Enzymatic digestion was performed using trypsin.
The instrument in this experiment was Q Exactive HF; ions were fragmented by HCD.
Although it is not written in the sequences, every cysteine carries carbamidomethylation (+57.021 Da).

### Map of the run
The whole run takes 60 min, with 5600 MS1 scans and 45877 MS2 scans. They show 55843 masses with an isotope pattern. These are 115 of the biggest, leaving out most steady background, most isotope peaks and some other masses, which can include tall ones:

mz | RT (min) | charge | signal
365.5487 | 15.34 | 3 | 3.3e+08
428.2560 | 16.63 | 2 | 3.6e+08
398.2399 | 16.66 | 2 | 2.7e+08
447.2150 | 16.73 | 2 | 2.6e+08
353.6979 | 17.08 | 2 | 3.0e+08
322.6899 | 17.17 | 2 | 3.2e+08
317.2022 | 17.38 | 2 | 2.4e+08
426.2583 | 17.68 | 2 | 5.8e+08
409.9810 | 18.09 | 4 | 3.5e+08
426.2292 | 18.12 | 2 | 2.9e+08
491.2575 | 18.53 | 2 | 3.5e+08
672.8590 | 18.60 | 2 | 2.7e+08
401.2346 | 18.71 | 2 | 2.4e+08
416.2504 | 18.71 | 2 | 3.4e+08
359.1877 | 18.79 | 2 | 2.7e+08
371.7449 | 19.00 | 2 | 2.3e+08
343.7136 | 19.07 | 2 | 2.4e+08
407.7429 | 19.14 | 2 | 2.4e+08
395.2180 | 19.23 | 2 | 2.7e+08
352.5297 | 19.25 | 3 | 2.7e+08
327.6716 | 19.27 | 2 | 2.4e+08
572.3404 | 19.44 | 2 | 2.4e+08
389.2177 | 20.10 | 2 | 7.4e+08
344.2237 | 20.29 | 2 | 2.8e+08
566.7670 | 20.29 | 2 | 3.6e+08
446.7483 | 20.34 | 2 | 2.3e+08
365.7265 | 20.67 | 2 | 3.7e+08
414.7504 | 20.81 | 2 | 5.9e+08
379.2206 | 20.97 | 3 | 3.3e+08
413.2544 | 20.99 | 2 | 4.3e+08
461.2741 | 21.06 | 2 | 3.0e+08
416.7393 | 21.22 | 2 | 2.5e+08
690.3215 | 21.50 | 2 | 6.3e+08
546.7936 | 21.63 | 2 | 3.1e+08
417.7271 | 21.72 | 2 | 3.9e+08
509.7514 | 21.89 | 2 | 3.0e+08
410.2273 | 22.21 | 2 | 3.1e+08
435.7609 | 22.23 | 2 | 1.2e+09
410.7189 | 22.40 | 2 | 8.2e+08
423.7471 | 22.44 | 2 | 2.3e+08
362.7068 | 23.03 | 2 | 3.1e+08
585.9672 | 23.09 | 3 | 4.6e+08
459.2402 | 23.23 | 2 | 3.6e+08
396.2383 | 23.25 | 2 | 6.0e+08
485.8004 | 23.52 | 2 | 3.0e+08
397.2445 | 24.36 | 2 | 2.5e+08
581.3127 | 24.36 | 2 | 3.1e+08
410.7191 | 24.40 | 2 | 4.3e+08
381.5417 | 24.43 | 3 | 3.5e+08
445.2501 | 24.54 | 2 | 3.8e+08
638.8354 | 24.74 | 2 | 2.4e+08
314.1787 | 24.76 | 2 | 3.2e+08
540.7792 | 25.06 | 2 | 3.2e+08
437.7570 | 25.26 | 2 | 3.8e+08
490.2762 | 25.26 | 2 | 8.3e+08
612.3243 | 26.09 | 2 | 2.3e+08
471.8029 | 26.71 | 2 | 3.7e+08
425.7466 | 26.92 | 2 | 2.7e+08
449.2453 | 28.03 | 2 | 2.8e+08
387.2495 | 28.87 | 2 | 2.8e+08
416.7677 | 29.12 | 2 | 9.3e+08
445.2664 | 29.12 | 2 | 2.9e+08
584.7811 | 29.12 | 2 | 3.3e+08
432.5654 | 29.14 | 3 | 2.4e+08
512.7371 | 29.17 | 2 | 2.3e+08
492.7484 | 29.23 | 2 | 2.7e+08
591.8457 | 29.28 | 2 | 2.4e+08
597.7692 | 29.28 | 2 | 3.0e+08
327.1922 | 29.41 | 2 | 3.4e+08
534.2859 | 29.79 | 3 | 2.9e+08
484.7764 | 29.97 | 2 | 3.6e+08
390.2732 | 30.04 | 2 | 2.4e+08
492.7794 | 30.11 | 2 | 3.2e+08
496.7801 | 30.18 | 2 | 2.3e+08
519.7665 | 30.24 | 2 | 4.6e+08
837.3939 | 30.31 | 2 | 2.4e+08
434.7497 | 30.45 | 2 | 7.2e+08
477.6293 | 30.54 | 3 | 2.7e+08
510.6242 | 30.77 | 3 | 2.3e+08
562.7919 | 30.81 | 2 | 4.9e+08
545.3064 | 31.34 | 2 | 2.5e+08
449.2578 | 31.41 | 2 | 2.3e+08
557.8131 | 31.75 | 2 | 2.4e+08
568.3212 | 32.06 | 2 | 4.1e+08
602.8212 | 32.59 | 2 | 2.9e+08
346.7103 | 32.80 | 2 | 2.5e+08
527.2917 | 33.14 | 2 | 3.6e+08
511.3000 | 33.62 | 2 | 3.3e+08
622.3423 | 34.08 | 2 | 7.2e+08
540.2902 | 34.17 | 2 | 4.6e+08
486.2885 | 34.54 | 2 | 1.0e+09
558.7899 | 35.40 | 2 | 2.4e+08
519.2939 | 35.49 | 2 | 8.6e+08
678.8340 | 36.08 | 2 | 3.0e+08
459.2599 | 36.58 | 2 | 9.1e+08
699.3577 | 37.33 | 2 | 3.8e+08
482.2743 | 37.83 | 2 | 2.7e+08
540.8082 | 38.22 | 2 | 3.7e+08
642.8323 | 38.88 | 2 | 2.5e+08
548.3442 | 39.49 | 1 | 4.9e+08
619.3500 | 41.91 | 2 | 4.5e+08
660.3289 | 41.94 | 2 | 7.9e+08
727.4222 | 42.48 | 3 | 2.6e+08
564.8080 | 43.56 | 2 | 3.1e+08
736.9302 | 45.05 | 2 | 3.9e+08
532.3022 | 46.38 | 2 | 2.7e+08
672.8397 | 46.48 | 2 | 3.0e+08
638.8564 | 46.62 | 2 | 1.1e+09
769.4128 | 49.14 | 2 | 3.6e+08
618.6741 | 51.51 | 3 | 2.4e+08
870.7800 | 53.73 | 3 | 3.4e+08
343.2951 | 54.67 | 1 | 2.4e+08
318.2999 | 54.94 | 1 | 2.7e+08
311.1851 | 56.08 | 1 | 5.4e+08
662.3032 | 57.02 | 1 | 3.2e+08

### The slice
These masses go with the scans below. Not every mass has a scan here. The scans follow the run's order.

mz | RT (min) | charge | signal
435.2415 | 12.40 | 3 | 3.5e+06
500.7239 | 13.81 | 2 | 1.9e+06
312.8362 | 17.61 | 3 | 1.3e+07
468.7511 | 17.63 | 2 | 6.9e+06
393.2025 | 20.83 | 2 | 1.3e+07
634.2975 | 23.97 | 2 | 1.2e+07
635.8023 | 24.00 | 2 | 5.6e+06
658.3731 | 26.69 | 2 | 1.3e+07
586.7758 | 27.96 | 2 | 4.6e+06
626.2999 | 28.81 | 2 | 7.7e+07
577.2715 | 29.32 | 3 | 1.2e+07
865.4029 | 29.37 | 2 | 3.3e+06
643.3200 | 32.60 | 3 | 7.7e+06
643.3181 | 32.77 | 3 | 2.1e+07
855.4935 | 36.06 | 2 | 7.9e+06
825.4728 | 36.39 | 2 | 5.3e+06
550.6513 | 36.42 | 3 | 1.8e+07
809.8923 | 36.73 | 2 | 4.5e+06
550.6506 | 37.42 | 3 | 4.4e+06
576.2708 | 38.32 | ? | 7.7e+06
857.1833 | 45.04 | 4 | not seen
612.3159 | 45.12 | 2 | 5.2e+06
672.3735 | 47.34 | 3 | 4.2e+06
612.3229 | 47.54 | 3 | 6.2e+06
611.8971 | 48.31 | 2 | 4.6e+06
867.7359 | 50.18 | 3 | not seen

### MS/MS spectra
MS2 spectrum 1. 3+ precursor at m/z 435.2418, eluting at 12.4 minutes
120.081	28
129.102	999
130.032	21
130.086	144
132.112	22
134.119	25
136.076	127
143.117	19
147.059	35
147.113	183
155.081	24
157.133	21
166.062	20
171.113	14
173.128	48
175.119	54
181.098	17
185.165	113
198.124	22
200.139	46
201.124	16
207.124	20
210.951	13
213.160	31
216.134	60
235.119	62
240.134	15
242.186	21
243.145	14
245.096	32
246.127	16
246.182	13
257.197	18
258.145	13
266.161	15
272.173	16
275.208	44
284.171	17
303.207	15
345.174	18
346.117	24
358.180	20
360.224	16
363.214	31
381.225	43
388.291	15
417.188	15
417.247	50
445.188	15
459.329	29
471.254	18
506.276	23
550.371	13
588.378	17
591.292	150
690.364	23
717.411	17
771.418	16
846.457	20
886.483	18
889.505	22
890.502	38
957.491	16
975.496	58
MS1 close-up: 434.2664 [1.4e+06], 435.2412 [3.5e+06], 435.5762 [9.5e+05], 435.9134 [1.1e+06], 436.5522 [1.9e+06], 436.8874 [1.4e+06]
Ions assigned: 129.102 y1-H2O, 147.113 y1, 130.086 y1-NH3, 975.496 y8, 173.128 a2, 275.208 y2, 459.329 y4, 846.457 y7, 257.197 y2-H2O, 717.411 y6, 957.491 y8-H2O, 201.124 b2, 388.291 y3
Proposed peptide: LSKEEEEALKK
Match probability: 99%
Could also be: none

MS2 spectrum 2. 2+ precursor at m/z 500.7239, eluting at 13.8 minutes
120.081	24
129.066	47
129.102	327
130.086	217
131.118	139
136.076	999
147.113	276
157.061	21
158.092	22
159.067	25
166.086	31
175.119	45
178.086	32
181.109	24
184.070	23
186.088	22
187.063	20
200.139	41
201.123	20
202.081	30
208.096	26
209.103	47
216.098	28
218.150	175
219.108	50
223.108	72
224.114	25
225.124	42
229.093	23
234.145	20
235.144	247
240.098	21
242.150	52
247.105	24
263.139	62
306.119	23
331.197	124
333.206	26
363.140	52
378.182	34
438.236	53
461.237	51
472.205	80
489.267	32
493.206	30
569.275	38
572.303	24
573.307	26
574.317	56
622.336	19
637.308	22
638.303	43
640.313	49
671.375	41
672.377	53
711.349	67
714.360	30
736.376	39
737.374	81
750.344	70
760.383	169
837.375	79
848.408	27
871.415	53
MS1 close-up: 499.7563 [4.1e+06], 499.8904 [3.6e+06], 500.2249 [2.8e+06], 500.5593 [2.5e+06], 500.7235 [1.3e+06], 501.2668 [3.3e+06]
Ions assigned: 136.076 immonium Y, 129.102 y1-H2O, 147.113 y1, 130.086 y1-NH3, 218.150 y2, 837.375 y8, 223.108 a2, 750.344 y7, 200.139 y2-H2O, 378.182 y3, 493.206 y4, 247.105 y4 2+, 201.123 y2-NH3
Proposed peptide: YSGSLDCAK
Match probability: 99%
Could also be: none

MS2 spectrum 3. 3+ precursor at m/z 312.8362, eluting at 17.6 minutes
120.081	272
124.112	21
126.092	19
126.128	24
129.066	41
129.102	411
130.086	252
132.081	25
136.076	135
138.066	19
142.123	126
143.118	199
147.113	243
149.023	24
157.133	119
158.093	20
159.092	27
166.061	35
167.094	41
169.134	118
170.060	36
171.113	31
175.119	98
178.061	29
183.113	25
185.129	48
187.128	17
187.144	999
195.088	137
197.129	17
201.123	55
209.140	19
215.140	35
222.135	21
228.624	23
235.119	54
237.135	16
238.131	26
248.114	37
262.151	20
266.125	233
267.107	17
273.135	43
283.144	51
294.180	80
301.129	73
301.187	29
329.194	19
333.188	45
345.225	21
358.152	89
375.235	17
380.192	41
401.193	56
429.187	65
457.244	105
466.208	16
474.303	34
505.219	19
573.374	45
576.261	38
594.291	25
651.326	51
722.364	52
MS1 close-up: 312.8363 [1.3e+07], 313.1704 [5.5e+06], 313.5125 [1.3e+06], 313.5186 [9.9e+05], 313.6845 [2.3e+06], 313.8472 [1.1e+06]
Ions assigned: 187.144 a2, 129.102 y1-H2O, 120.081 immonium F, 130.086 y1-NH3, 147.113 y1, 266.125 AGH internal, 195.088 GH internal, 136.076 immonium Y, 157.133 IA-CO internal, 457.244 y3, 358.152 GHY internal, 294.180 y2, 301.129 HY internal, 429.187 AGHY internal, 722.364 y6, 651.326 y5, 185.129 IA internal, 273.135 HY-CO internal, 167.094 GH-CO internal, 129.066 AG internal, 215.140 b2, 505.219 GHYF internal, 197.129 b2-H2O
Proposed peptide: TIAGHYFK
Match probability: 95%
Could also be: none

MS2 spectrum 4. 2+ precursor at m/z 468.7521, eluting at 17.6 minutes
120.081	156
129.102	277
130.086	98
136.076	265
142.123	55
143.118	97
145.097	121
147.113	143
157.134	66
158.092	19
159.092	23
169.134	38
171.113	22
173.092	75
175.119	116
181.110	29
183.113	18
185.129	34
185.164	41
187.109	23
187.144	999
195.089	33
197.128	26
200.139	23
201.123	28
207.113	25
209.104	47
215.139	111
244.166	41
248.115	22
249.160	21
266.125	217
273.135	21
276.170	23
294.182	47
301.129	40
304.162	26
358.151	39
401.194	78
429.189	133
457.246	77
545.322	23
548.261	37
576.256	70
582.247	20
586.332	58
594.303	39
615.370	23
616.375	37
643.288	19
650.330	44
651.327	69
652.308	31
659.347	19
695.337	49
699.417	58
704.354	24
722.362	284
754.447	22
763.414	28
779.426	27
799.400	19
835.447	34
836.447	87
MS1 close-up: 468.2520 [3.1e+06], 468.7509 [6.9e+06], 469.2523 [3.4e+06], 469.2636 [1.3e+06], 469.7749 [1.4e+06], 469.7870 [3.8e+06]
Same neutral mass as scan 3, in a different charge state and at about the same time. Recurring here: scan 3's b2, y1, y2, y3, y5 and y6.
Ions assigned: 187.144 a2, 722.362 y6, 129.102 y1-H2O, 136.076 immonium Y, 266.125 AGH internal, 120.081 immonium F, 147.113 y1, 429.189 AGHY internal, 215.139 b2, 130.086 y1-NH3, 457.246 y3, 651.327 y5, 157.134 IA-CO internal, 294.182 y2, 301.129 HY internal, 358.151 GHY internal, 594.303 y4, 835.447 y7, 185.129 IA internal, 195.089 GH internal, 197.128 b2-H2O, 276.170 y2-H2O, 273.135 HY-CO internal
Proposed peptide: TIAGHYFK
Match probability: 99%
Could also be: none

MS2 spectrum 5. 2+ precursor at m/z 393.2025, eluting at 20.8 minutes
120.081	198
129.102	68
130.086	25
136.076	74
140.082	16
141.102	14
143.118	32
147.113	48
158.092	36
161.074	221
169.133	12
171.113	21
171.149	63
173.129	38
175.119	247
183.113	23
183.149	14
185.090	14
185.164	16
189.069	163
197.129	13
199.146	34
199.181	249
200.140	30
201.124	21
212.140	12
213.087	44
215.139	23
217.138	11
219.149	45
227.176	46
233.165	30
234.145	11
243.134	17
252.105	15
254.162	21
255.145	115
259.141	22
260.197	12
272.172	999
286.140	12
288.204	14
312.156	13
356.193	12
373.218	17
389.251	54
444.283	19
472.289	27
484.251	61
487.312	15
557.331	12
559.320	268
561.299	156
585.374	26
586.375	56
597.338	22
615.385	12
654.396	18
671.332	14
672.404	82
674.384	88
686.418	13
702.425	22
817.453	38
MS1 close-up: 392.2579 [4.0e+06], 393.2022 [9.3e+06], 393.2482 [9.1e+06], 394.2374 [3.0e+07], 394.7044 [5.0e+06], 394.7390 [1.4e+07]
Ions assigned: 272.172 y2, 175.119 y1, 161.074 a2, 189.069 b2, 255.145 y2-NH3, 484.251 y4, 213.087 PD internal, 158.092 y1-NH3, 597.338 y5, 254.162 y2-H2O, 185.090 PD-CO internal
Proposed peptide: GMLPDPR
Match probability: 85%
Could also be: none

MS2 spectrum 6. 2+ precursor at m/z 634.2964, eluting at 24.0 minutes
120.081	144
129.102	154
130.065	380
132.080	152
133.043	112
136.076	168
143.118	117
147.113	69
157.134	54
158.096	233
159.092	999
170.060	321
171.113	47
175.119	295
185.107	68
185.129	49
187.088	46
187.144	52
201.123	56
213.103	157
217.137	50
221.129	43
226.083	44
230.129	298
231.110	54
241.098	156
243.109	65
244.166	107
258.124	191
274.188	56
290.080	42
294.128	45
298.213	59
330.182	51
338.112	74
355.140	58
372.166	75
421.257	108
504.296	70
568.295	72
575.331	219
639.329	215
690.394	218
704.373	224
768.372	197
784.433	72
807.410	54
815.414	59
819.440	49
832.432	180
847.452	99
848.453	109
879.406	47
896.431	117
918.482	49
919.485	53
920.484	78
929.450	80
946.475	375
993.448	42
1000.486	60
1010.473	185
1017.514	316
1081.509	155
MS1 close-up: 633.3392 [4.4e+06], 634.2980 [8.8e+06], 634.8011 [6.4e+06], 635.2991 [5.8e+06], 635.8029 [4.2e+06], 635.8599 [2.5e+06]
Ions assigned: 159.092 immonium W, 946.475 y8-CH4SO, 1017.514 y9-CH4SO, 230.129 a2, 175.119 y1, 704.373 y6-CH4SO, 575.331 y5-CH4SO, 639.329 y5, 768.372 y6, 258.124 b2, 1010.473 y8, 832.432 y7-CH4SO, 1081.509 y9, 120.081 immonium F, 896.431 y7, 421.257 y3, 372.166 b3, 568.295 y4, 504.296 y4-CH4SO, 355.140 b3-NH3, 274.188 y2, 879.406 y7-NH3, 993.448 y8-NH3
Proposed peptide: WANQEAM[Oxidation]FVR
Match probability: 99%
Could also be: none

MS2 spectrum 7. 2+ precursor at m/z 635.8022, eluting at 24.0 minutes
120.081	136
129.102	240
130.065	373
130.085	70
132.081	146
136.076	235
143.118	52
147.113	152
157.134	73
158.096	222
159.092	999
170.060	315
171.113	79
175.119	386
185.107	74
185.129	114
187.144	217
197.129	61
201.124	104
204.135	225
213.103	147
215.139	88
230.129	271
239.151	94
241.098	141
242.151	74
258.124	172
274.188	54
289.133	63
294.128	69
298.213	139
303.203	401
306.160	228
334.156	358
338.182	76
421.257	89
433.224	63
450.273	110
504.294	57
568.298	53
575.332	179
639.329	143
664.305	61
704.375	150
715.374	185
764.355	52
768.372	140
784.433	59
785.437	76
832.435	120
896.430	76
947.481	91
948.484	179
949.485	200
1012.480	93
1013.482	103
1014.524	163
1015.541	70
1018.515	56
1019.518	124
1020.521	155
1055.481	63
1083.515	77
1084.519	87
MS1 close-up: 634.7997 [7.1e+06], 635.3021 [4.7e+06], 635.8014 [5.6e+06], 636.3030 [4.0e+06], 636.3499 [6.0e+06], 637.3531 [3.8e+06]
Ions assigned: 159.092 immonium W, 175.119 y1, 230.129 a2, 575.332 y5-CH4SO, 258.124 b2, 704.375 y6-CH4SO, 639.329 y5, 768.372 y6, 120.081 immonium F, 832.435 y7-CH4SO, 421.257 y3, 896.430 y7, 504.294 y4-CH4SO, 274.188 y2, 568.298 y4
Proposed peptide: WANQEAM[Oxidation]FVR as its M+3 isotope
Match probability: 99%
Could also be: none

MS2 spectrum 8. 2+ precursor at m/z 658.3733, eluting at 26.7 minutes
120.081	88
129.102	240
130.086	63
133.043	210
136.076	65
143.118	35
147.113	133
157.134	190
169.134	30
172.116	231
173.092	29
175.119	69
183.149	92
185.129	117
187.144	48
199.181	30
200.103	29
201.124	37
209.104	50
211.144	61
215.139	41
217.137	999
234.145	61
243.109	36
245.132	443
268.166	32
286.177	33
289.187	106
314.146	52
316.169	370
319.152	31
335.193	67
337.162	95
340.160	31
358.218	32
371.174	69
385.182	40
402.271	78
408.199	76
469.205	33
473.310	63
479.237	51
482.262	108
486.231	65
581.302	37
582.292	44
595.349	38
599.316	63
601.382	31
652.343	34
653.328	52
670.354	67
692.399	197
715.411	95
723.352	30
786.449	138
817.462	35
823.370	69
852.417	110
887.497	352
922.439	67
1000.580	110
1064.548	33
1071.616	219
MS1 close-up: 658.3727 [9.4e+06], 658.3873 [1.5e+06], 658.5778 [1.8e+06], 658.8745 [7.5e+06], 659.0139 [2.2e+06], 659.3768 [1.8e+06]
Ions assigned: 217.137 a2, 245.132 b2, 316.169 b3, 887.497 y9, 129.102 y1-H2O, 1071.616 y11, 157.134 IA-CO internal, 786.449 y8, 147.113 y1, 185.129 IA internal, 1000.580 y10, 289.187 y3, 715.411 y7, 402.271 y4, 473.310 y5, 130.086 y1-NH3, 314.146 ANQ internal, 187.144 IT-CO internal, 215.139 IT internal, 385.182 ANQA internal, 201.124 y2-NH3, 243.109 NQ internal, 286.177 AIT internal, 268.166 AIT-H2O internal, 200.103 QA internal, 173.092 TA internal
Proposed peptide: MIAITANQAIAAK
Match probability: 99%
Could also be: none

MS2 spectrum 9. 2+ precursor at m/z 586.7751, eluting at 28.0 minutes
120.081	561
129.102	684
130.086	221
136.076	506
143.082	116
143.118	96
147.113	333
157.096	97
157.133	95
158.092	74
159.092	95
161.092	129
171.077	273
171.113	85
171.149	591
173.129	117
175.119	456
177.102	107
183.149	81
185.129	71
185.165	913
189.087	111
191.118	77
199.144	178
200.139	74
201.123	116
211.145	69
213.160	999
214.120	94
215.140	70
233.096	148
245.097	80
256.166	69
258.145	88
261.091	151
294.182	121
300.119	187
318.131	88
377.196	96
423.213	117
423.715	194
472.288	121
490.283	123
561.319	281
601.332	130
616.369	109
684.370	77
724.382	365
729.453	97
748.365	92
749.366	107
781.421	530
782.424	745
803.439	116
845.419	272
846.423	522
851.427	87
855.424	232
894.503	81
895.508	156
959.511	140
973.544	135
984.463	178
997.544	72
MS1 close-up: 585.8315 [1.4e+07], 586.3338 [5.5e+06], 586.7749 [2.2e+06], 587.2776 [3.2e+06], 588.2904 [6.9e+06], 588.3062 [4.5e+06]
Ions assigned: 136.076 immonium Y, 175.119 y1, 724.382 y6, 561.319 y5, 171.077 b2-H2O, 855.424 y7, 300.119 b3-H2O, 984.463 y8, 161.092 a2, 490.283 y4, 189.087 b2, 377.196 y3, 318.131 b3, 158.092 y1-NH3
Proposed peptide: STEMYAIMAR
Match probability: 99%
Could also be: none
Likely co-fragmented peptide: IVIPM[Oxidation]ESPIR, 2+, precursor 585.83. Ions: 213.160 b2, 472.288 y4, 601.332 y5, 748.365 y6, 845.419 y7

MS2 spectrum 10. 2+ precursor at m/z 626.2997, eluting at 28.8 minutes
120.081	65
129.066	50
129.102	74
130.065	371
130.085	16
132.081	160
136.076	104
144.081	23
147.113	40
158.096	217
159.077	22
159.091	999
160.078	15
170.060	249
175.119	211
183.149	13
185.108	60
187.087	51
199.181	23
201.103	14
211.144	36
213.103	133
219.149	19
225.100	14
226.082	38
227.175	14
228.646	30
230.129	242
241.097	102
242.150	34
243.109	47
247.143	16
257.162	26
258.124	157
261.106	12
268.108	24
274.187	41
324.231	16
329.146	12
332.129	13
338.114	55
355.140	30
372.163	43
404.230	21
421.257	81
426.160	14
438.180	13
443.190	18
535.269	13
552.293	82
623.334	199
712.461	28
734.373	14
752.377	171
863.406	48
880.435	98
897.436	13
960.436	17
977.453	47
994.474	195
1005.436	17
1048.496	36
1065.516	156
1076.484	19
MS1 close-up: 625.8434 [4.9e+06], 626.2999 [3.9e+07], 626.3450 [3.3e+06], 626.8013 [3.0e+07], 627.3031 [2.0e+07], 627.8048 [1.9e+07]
Against scan 6, this peptide measures about 15.99 Da lighter. Shared peaks include scan 6's b2, b3, y1, y2 and y3. Shifted by that mass: scan 6's y4 to 552.293, y5 to 623.334, y6 to 752.377, y7 to 880.435, y8 to 994.474.
Ions assigned: 159.091 immonium W, 230.129 a2, 175.119 y1, 623.334 y5, 994.474 y8, 752.377 y6, 258.124 b2, 1065.516 y9, 880.435 y7, 552.293 y4, 421.257 y3, 120.081 immonium F, 863.406 y7-NH3, 977.453 y8-NH3, 243.109 NQ internal, 372.163 b3, 274.187 y2, 1048.496 y9-NH3, 355.140 b3-NH3, 257.162 y2-NH3, 404.230 y3-NH3, 219.149 FV-CO internal, 443.190 ANQE internal, 247.143 FV internal, 535.269 y4-NH3, 332.129 EAM internal, 329.146 QEA internal
Proposed peptide: WANQEAMFVR
Match probability: 99%
Could also be: none

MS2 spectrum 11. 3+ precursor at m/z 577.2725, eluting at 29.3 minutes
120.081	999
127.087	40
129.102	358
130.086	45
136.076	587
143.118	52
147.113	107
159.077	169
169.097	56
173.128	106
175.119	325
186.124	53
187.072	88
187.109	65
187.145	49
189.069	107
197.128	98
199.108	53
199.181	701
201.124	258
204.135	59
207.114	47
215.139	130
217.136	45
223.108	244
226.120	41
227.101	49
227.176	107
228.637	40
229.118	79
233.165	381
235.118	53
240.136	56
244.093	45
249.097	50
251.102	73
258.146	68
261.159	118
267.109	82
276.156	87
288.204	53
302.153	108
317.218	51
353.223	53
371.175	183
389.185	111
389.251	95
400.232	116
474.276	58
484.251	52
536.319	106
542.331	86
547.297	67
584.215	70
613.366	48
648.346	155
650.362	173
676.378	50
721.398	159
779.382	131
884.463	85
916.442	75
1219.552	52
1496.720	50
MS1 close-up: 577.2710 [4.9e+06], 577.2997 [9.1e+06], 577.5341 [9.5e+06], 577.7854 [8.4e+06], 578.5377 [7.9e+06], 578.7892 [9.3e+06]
Ions assigned: 120.081 immonium F, 136.076 immonium Y, 233.165 a2, 175.119 y1, 648.346 y5, 779.382 y6, 261.159 b2, 400.232 y3, 916.442 y7, 547.297 y4, 1219.552 y10
Proposed peptide: LFSYSTDHMTFPQR
Match probability: 99%
Could also be: none

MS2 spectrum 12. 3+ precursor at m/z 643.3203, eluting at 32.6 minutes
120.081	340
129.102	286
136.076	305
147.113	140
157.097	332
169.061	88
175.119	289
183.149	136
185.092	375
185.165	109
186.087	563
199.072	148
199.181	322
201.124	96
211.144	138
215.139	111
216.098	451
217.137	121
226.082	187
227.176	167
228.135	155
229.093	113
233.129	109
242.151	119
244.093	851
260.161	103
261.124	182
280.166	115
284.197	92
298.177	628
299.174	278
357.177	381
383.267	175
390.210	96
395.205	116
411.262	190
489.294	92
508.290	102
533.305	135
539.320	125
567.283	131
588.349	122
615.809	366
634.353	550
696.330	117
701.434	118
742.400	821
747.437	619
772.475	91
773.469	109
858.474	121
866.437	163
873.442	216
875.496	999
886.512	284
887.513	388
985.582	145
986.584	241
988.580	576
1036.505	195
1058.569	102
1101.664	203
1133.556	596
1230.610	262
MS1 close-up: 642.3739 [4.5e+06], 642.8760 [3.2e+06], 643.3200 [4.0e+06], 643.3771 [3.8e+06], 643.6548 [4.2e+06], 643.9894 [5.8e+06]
Ions assigned: 244.093 b2, 742.400 y6, 1133.556 y9, 216.098 a2, 357.177 b3, 615.809 y10 2+, 136.076 immonium Y, 175.119 y1, 1230.610 y10, 873.442 y7, 1036.505 y8, 226.082 b2-H2O, 567.283 y9 2+, 395.205 y3, 508.290 y4
Proposed peptide: NEILNNPPYMPHLGYR
Match probability: 99%
Could also be: none

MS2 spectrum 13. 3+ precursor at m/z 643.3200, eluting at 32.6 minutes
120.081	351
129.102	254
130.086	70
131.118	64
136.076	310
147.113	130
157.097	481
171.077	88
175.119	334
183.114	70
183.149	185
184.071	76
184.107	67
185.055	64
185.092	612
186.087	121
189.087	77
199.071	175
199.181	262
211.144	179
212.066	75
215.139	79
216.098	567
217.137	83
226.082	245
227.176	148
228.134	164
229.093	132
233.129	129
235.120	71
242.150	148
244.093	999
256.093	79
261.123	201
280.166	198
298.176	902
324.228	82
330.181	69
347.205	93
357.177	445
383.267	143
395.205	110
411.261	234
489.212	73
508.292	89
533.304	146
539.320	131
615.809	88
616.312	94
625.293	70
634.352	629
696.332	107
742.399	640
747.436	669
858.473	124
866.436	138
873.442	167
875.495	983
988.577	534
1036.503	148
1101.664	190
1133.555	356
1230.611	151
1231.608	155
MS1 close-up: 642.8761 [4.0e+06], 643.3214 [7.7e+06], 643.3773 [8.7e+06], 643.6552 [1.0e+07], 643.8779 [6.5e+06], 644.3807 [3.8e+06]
The same precursor as scan 12 and at about the same time. The peaks in common include that scan's y3, y4, y6, y7, y8, y9, y10 and y10 2+.
Ions assigned: 244.093 b2, 742.399 y6, 216.098 a2, 357.177 b3, 1133.555 y9, 175.119 y1, 136.076 immonium Y, 226.082 b2-H2O, 873.442 y7, 1231.608 y10 13C, 1230.611 y10, 1036.503 y8, 395.205 y3, 616.312 y10 2+ 13C, 508.292 y4, 615.809 y10 2+
Proposed peptide: NEILNNPPYMPHLGYR
Match probability: 99%
Could also be: none

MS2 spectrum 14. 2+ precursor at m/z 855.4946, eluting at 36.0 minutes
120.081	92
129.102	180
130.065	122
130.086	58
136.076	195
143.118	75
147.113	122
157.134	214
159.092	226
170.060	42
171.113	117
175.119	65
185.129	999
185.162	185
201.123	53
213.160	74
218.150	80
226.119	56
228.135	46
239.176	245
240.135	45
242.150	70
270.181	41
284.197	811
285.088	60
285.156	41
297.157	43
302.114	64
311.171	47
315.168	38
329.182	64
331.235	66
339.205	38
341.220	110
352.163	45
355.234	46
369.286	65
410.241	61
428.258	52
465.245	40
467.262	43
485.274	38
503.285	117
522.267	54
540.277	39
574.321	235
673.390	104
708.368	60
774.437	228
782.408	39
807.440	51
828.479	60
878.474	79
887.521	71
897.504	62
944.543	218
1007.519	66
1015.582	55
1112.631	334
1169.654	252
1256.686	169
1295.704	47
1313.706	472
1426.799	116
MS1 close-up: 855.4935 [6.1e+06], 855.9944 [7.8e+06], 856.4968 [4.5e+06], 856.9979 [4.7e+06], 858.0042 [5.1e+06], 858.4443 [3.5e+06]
Ions assigned: 185.129 b2, 284.197 b3, 1313.706 y15, 1112.631 y12, 1169.654 y13, 574.321 y6, 774.437 y8, 944.543 y10, 157.134 a2, 129.102 y1-H2O, 1256.686 y14, 147.113 y1, 503.285 y5, 171.113 AV internal, 1426.799 y16, 341.220 AVIG internal, 673.390 y7, 218.150 y2, 143.118 AV-CO internal, 213.160 VI internal, 887.521 y9, 242.150 AGL internal, 331.235 y3, 329.182 TVAG internal, 130.086 y1-NH3, 226.119 GPA internal, 1015.582 y11, 201.123 y2-NH3, 1295.704 y15-H2O, 228.135 VAG internal, 270.181 VIG internal, 485.274 y5-H2O, 339.205 PAGL internal, 315.168 IGSG internal
Proposed peptide: IAVIGSGPAGLTVAGDLAK
Match probability: 99%
Could also be: none

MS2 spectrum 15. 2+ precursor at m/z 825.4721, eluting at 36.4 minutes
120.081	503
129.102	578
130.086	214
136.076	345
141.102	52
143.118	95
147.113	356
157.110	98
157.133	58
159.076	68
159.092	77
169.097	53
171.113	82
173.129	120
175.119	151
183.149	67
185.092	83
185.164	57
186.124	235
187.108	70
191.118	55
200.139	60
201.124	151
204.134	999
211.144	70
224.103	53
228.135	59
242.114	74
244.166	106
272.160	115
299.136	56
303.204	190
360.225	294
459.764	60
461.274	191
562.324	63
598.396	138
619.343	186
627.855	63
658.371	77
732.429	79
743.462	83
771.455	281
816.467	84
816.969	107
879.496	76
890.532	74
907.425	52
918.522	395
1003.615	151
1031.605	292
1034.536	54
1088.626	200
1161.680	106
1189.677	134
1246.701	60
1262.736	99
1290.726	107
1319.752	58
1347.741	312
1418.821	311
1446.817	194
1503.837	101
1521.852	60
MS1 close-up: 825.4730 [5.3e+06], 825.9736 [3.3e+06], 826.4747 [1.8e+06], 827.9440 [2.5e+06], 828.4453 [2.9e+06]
Ions assigned: 204.134 y2, 129.102 y1-H2O, 120.081 immonium F, 918.522 b8, 147.113 y1, 1347.741 b13, 1418.821 a14, 360.225 y4, 1031.605 b9, 771.455 b7, 186.124 y2-H2O, 130.086 y1-NH3, 1088.626 b10, 1446.817 b14, 461.274 y5, 303.204 y3, 619.343 y7, 1003.615 a9, 1189.677 b11, 272.160 LGT internal, 1290.726 b12, 816.969 p-NH3 2+, 1161.680 a11, 1503.837 b15, 1262.736 a12, 143.118 IG-CO internal, 816.467 p-H2O 2+, 743.462 a7, 171.113 IG internal, 732.429 y8, 658.371 b6, 879.496 y9, 890.532 a8, 187.108 y2-NH3, 211.144 PI internal, 159.076 GT internal, 183.149 PI-CO internal, 562.324 y6, 459.764 b8 2+, 1319.752 a13
Proposed peptide: RPIGSFIFLGTTGVGK
Match probability: 99%
Could also be: none

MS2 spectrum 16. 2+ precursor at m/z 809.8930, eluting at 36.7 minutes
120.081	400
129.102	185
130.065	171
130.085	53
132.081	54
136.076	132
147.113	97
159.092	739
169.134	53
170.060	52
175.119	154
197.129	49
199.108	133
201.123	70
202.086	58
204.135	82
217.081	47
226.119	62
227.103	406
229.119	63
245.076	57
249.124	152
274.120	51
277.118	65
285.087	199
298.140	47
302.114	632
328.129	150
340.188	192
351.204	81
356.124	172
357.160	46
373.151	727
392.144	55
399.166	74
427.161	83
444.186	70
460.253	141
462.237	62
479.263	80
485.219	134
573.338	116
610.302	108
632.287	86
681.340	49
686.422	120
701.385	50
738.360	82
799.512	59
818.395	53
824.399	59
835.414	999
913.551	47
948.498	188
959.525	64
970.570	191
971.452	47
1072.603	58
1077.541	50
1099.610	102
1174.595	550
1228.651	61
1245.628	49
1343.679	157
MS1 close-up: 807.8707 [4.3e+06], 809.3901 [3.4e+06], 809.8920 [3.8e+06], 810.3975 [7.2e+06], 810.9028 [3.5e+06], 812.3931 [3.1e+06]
Ions assigned: 835.414 y8, 159.092 immonium W, 373.151 b3, 302.114 b2, 1174.595 y11, 227.103 PE internal, 120.081 immonium F, 340.188 PEL internal, 948.498 y9, 129.102 y1-H2O, 485.219 PGAMQ internal, 199.108 PE-CO internal, 610.302 y5, 147.113 y1, 632.287 PGAMQF internal, 738.360 y7, 204.135 y2, 351.204 y3, 479.263 y4, 444.186 b4, 226.119 PGA internal, 462.237 y4-NH3, 818.395 y8-NH3, 130.085 y1-NH3, 274.120 a2, 1077.541 y10, 681.340 y6, 1245.628 y12, 298.140 APE internal, 357.160 PGAM internal
Proposed peptide: WDAAPELPGAMQFGK as its M+1 isotope
Match probability: 99%
Could also be: none

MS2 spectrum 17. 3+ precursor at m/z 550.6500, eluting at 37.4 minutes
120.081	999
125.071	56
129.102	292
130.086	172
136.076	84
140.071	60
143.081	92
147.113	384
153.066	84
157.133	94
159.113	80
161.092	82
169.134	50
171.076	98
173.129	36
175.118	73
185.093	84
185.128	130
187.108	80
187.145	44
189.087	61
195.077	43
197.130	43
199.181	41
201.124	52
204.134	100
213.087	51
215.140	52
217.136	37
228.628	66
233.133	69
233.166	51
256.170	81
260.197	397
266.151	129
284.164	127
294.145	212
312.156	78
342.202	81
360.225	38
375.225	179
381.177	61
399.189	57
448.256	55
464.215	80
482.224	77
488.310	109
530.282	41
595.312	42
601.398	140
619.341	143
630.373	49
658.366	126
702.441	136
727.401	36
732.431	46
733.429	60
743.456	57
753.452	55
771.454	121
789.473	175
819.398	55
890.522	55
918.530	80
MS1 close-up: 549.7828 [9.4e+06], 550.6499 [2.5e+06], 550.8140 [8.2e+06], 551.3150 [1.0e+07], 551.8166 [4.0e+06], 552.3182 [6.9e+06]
The same neutral mass as scan 15, at another charge. Recurring here: scan 15's b6, b7, b8, y1, y2, y4, y7 and y8.
Ions assigned: 120.081 immonium F, 147.113 y1, 129.102 y1-H2O, 130.086 y1-NH3, 619.341 y7, 658.366 b6, 771.454 b7, 204.134 y2, 918.530 b8, 187.108 y2-NH3, 175.118 b3-H2O 2+, 743.456 a7, 753.452 b7-H2O, 890.522 a8, 630.373 a6, 732.431 y8, 360.225 y4
Proposed peptide: RPIGSFIFLGTTGVGK
Match probability: 90%
Could also be: none

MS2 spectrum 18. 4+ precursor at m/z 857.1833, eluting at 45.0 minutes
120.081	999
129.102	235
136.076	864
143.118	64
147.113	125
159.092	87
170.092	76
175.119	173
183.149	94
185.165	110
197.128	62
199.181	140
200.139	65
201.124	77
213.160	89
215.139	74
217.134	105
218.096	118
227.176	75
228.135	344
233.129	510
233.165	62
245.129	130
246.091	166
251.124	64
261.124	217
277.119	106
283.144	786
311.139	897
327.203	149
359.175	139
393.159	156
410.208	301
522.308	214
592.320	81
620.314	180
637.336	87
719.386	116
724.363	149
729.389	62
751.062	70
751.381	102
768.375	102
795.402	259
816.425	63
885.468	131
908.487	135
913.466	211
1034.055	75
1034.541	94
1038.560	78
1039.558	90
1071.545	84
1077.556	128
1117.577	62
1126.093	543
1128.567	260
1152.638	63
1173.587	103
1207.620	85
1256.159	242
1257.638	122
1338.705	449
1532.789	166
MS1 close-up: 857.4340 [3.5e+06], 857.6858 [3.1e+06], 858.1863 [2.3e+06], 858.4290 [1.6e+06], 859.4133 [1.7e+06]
Ions assigned: 120.081 immonium F, 311.139 b2, 136.076 immonium Y, 283.144 a2, 1126.093 y22 2+, 233.129 PY-CO internal, 1338.705 y12, 228.135 LN internal, 410.208 b3, 1128.567 y10, 795.402 y7, 1256.159 y24 2+, 261.124 PY internal, 522.308 y4, 620.314 b5-NH3, 175.119 y1, 246.091 NM internal, 1532.789 y14, 393.159 NMF internal, 327.203 VLN internal, 724.363 y6, 359.175 LNM internal, 908.487 y8, 245.129 FP internal, 1077.556 y21 2+, 218.096 NM-CO internal, 185.165 VL-CO internal, 217.134 FP-CO internal, 768.375 b6, 213.160 VL internal, 637.336 b5, 1207.620 y23 2+, 1071.545 y9, 1034.055 y20 2+, 751.062 y22 3+, 200.139 LN-CO internal, 816.425 y15 2+, 1117.577 y22-NH3 2+, 729.389 y13-H2O 2+
Proposed peptide: FYVLNMFPYPSGAGLHVGHPLGYIASDIYAR
Match probability: 99%
Could also be: none

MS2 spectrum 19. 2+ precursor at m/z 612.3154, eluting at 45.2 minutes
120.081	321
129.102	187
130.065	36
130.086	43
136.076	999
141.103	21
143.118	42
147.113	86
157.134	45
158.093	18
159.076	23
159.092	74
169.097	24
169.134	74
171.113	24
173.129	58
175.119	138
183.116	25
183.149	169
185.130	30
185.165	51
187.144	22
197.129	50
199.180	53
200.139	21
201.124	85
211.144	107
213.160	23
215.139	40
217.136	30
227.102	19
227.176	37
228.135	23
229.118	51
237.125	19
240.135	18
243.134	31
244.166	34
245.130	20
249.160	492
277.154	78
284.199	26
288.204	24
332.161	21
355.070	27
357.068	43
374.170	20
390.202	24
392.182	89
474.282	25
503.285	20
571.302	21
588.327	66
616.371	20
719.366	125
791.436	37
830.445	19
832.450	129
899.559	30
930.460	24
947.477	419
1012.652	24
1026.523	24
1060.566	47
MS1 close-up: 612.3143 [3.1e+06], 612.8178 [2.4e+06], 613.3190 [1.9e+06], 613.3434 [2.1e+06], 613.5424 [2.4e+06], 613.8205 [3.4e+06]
Ions assigned: 136.076 immonium Y, 249.160 a2, 947.477 y7, 175.119 y1, 832.450 y6, 719.366 y5, 392.182 b3, 201.124 ID-CO internal, 277.154 b2, 159.092 immonium W, 588.327 y4, 229.118 ID internal, 1060.566 y8, 217.136 LM-CO internal, 474.282 y3, 288.204 y2, 571.302 y4-NH3, 374.170 b3-H2O, 245.130 LM internal, 158.093 y1-NH3
Proposed peptide: YIDLMNWIR
Match probability: 99%
Could also be: none

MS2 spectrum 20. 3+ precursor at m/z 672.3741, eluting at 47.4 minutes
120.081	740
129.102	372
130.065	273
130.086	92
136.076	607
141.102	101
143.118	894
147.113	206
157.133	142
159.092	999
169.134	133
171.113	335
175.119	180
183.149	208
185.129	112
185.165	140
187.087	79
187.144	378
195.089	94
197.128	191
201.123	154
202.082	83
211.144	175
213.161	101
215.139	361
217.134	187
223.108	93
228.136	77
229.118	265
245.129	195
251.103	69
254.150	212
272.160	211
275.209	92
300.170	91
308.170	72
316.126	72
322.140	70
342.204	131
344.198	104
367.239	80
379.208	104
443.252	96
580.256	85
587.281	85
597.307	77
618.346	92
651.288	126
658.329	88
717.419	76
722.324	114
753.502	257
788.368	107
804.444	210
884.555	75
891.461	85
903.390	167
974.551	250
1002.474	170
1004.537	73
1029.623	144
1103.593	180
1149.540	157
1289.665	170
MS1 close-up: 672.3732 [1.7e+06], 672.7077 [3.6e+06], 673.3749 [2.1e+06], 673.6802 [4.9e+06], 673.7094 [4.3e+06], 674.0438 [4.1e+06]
Ions assigned: 159.092 immonium W, 143.118 a2, 129.102 y1-H2O, 171.113 b2, 974.551 y9, 254.150 b3-H2O, 272.160 b3, 804.444 y7, 147.113 y1, 1103.593 y10, 1289.665 y11, 342.204 LVE internal, 443.252 TLVE internal, 130.086 y1-NH3, 275.209 y2, 618.346 y5, 367.239 b4-H2O, 717.419 y6
Proposed peptide: GLTLVEIWEGLSVDDIKK
Match probability: 99%
Could also be: none

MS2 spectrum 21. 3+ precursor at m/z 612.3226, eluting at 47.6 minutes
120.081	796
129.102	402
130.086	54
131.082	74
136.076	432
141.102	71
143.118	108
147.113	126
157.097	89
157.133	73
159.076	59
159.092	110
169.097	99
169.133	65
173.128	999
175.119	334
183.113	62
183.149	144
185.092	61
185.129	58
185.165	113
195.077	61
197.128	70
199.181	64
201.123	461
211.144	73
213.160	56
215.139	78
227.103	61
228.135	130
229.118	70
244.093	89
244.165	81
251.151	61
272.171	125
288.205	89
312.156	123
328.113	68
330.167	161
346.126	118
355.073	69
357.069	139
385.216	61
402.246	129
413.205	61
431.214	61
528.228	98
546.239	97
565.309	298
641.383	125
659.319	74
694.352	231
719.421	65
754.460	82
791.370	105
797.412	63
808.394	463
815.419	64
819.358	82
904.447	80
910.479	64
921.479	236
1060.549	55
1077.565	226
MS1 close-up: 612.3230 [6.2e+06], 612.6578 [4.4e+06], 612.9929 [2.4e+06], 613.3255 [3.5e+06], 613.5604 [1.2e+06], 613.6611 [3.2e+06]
Ions assigned: 173.128 a2, 808.394 y6, 201.123 b2, 136.076 immonium Y, 129.102 VG-CO internal, 175.119 y1, 565.309 y4, 921.479 y7, 694.352 y5, 1077.565 y9, 330.167 b3, 228.135 LN internal, 402.246 y3, 312.156 b3-H2O, 346.126 ETD internal, 185.165 IV-CO internal, 791.370 y6-NH3, 528.228 b5-H2O, 546.239 b5, 157.097 VG internal, 244.093 NE internal, 288.205 y2, 904.447 y7-NH3, 659.319 b6, 229.118 DI internal, 328.113 ETD-H2O internal, 815.419 b8, 797.412 b8-H2O, 183.113 b2-H2O, 385.216 y3-NH3, 413.205 b4-H2O, 431.214 b4, 213.160 IV internal, 1060.549 y9-NH3
Proposed peptide: SLETDIVGVLNEYNLR
Match probability: 99%
Could also be: none

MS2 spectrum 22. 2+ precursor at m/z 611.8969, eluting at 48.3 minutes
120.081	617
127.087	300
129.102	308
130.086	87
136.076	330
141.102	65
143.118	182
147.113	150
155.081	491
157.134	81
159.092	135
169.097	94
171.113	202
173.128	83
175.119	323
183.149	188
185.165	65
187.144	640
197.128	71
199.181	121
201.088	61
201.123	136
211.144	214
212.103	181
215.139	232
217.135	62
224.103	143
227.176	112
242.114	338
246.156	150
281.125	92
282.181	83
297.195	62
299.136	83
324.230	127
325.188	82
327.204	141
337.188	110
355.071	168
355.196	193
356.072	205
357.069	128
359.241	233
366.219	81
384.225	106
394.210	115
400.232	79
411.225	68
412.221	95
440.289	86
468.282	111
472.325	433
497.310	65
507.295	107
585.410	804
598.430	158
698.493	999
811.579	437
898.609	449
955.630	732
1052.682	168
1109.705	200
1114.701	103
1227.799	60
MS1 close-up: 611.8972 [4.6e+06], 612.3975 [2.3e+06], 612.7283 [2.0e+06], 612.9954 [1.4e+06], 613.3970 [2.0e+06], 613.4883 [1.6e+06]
Ions assigned: 698.493 y6, 585.410 y5, 955.630 y9, 155.081 GP internal, 898.609 y8, 811.579 y7, 472.325 y4, 242.114 PGS internal, 175.119 y1, 127.087 GP-CO internal, 359.241 y3, 171.113 b2, 1109.705 y11, 355.196 PGSL internal, 143.118 a2, 212.103 GPG internal, 1052.682 y10, 246.156 y2, 224.103 PGS-H2O internal, 201.123 SL internal, 199.181 LL-CO internal, 394.210 b5-H2O, 227.176 LL internal, 468.282 PGSLL internal, 507.295 b6-H2O, 384.225 a5, 412.221 b5, 299.136 GPGS internal, 173.128 SL-CO internal, 325.188 b4, 297.195 a4
Proposed peptide: LGPGSLLLLLAR
Match probability: 99%
Could also be: none

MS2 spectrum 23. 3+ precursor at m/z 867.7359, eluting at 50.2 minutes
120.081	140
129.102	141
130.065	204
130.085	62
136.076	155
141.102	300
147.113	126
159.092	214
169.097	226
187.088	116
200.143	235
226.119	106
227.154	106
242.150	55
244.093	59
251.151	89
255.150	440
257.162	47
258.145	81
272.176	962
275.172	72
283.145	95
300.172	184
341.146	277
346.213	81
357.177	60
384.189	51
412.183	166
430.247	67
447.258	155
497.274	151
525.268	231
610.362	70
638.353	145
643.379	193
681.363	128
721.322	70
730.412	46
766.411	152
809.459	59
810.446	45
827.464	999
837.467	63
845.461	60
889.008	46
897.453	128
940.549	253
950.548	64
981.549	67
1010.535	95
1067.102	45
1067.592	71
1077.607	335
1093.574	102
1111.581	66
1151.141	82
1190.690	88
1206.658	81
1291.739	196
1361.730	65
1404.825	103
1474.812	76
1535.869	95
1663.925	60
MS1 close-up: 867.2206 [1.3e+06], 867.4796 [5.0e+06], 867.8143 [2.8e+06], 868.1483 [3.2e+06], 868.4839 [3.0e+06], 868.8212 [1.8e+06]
Ions assigned: -
Proposed peptide: no reliable match
Some peaks fit a peptide that may have been co-isolated: WLPAGDALLQMITIHLPSPVTAQK, 3+, precursor 867.48. Ions: 147.113 y1, 275.172 y2, 300.172 b2, 447.258 y4, 643.379 y6, 730.412 y7, 827.464 y8, 940.549 y9, 1077.607 y10, 1190.690 y11, 1291.739 y12, 1404.825 y13, 1535.869 y14, 1663.925 y15

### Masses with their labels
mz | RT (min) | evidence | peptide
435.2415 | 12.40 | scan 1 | LSKEEEEALKK
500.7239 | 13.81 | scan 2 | YSGSLDCAK
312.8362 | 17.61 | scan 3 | TIAGHYFK
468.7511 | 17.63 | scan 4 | TIAGHYFK
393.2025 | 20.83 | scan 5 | GMLPDPR
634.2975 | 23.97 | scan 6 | WANQEAM[Oxidation]FVR
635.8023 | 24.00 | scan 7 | WANQEAM[Oxidation]FVR as its M+3 isotope
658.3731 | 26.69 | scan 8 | MIAITANQAIAAK
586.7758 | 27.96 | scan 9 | STEMYAIMAR
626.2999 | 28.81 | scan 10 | WANQEAMFVR
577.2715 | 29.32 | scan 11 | LFSYSTDHMTFPQR
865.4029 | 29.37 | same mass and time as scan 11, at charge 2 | LFSYSTDHMTFPQR
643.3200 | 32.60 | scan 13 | NEILNNPPYMPHLGYR
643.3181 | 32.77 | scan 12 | NEILNNPPYMPHLGYR
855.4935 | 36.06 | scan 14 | IAVIGSGPAGLTVAGDLAK
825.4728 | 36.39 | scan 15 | RPIGSFIFLGTTGVGK
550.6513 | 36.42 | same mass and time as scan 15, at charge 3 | RPIGSFIFLGTTGVGK
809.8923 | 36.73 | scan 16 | WDAAPELPGAMQFGK as its M+1 isotope
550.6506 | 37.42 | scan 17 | RPIGSFIFLGTTGVGK
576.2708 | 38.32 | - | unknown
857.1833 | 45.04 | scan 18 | FYVLNMFPYPSGAGLHVGHPLGYIASDIYAR
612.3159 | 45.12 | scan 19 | YIDLMNWIR
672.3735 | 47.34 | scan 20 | GLTLVEIWEGLSVDDIKK
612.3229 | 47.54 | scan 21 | SLETDIVGVLNEYNLR
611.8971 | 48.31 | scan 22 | LGPGSLLLLLAR
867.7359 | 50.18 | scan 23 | unknown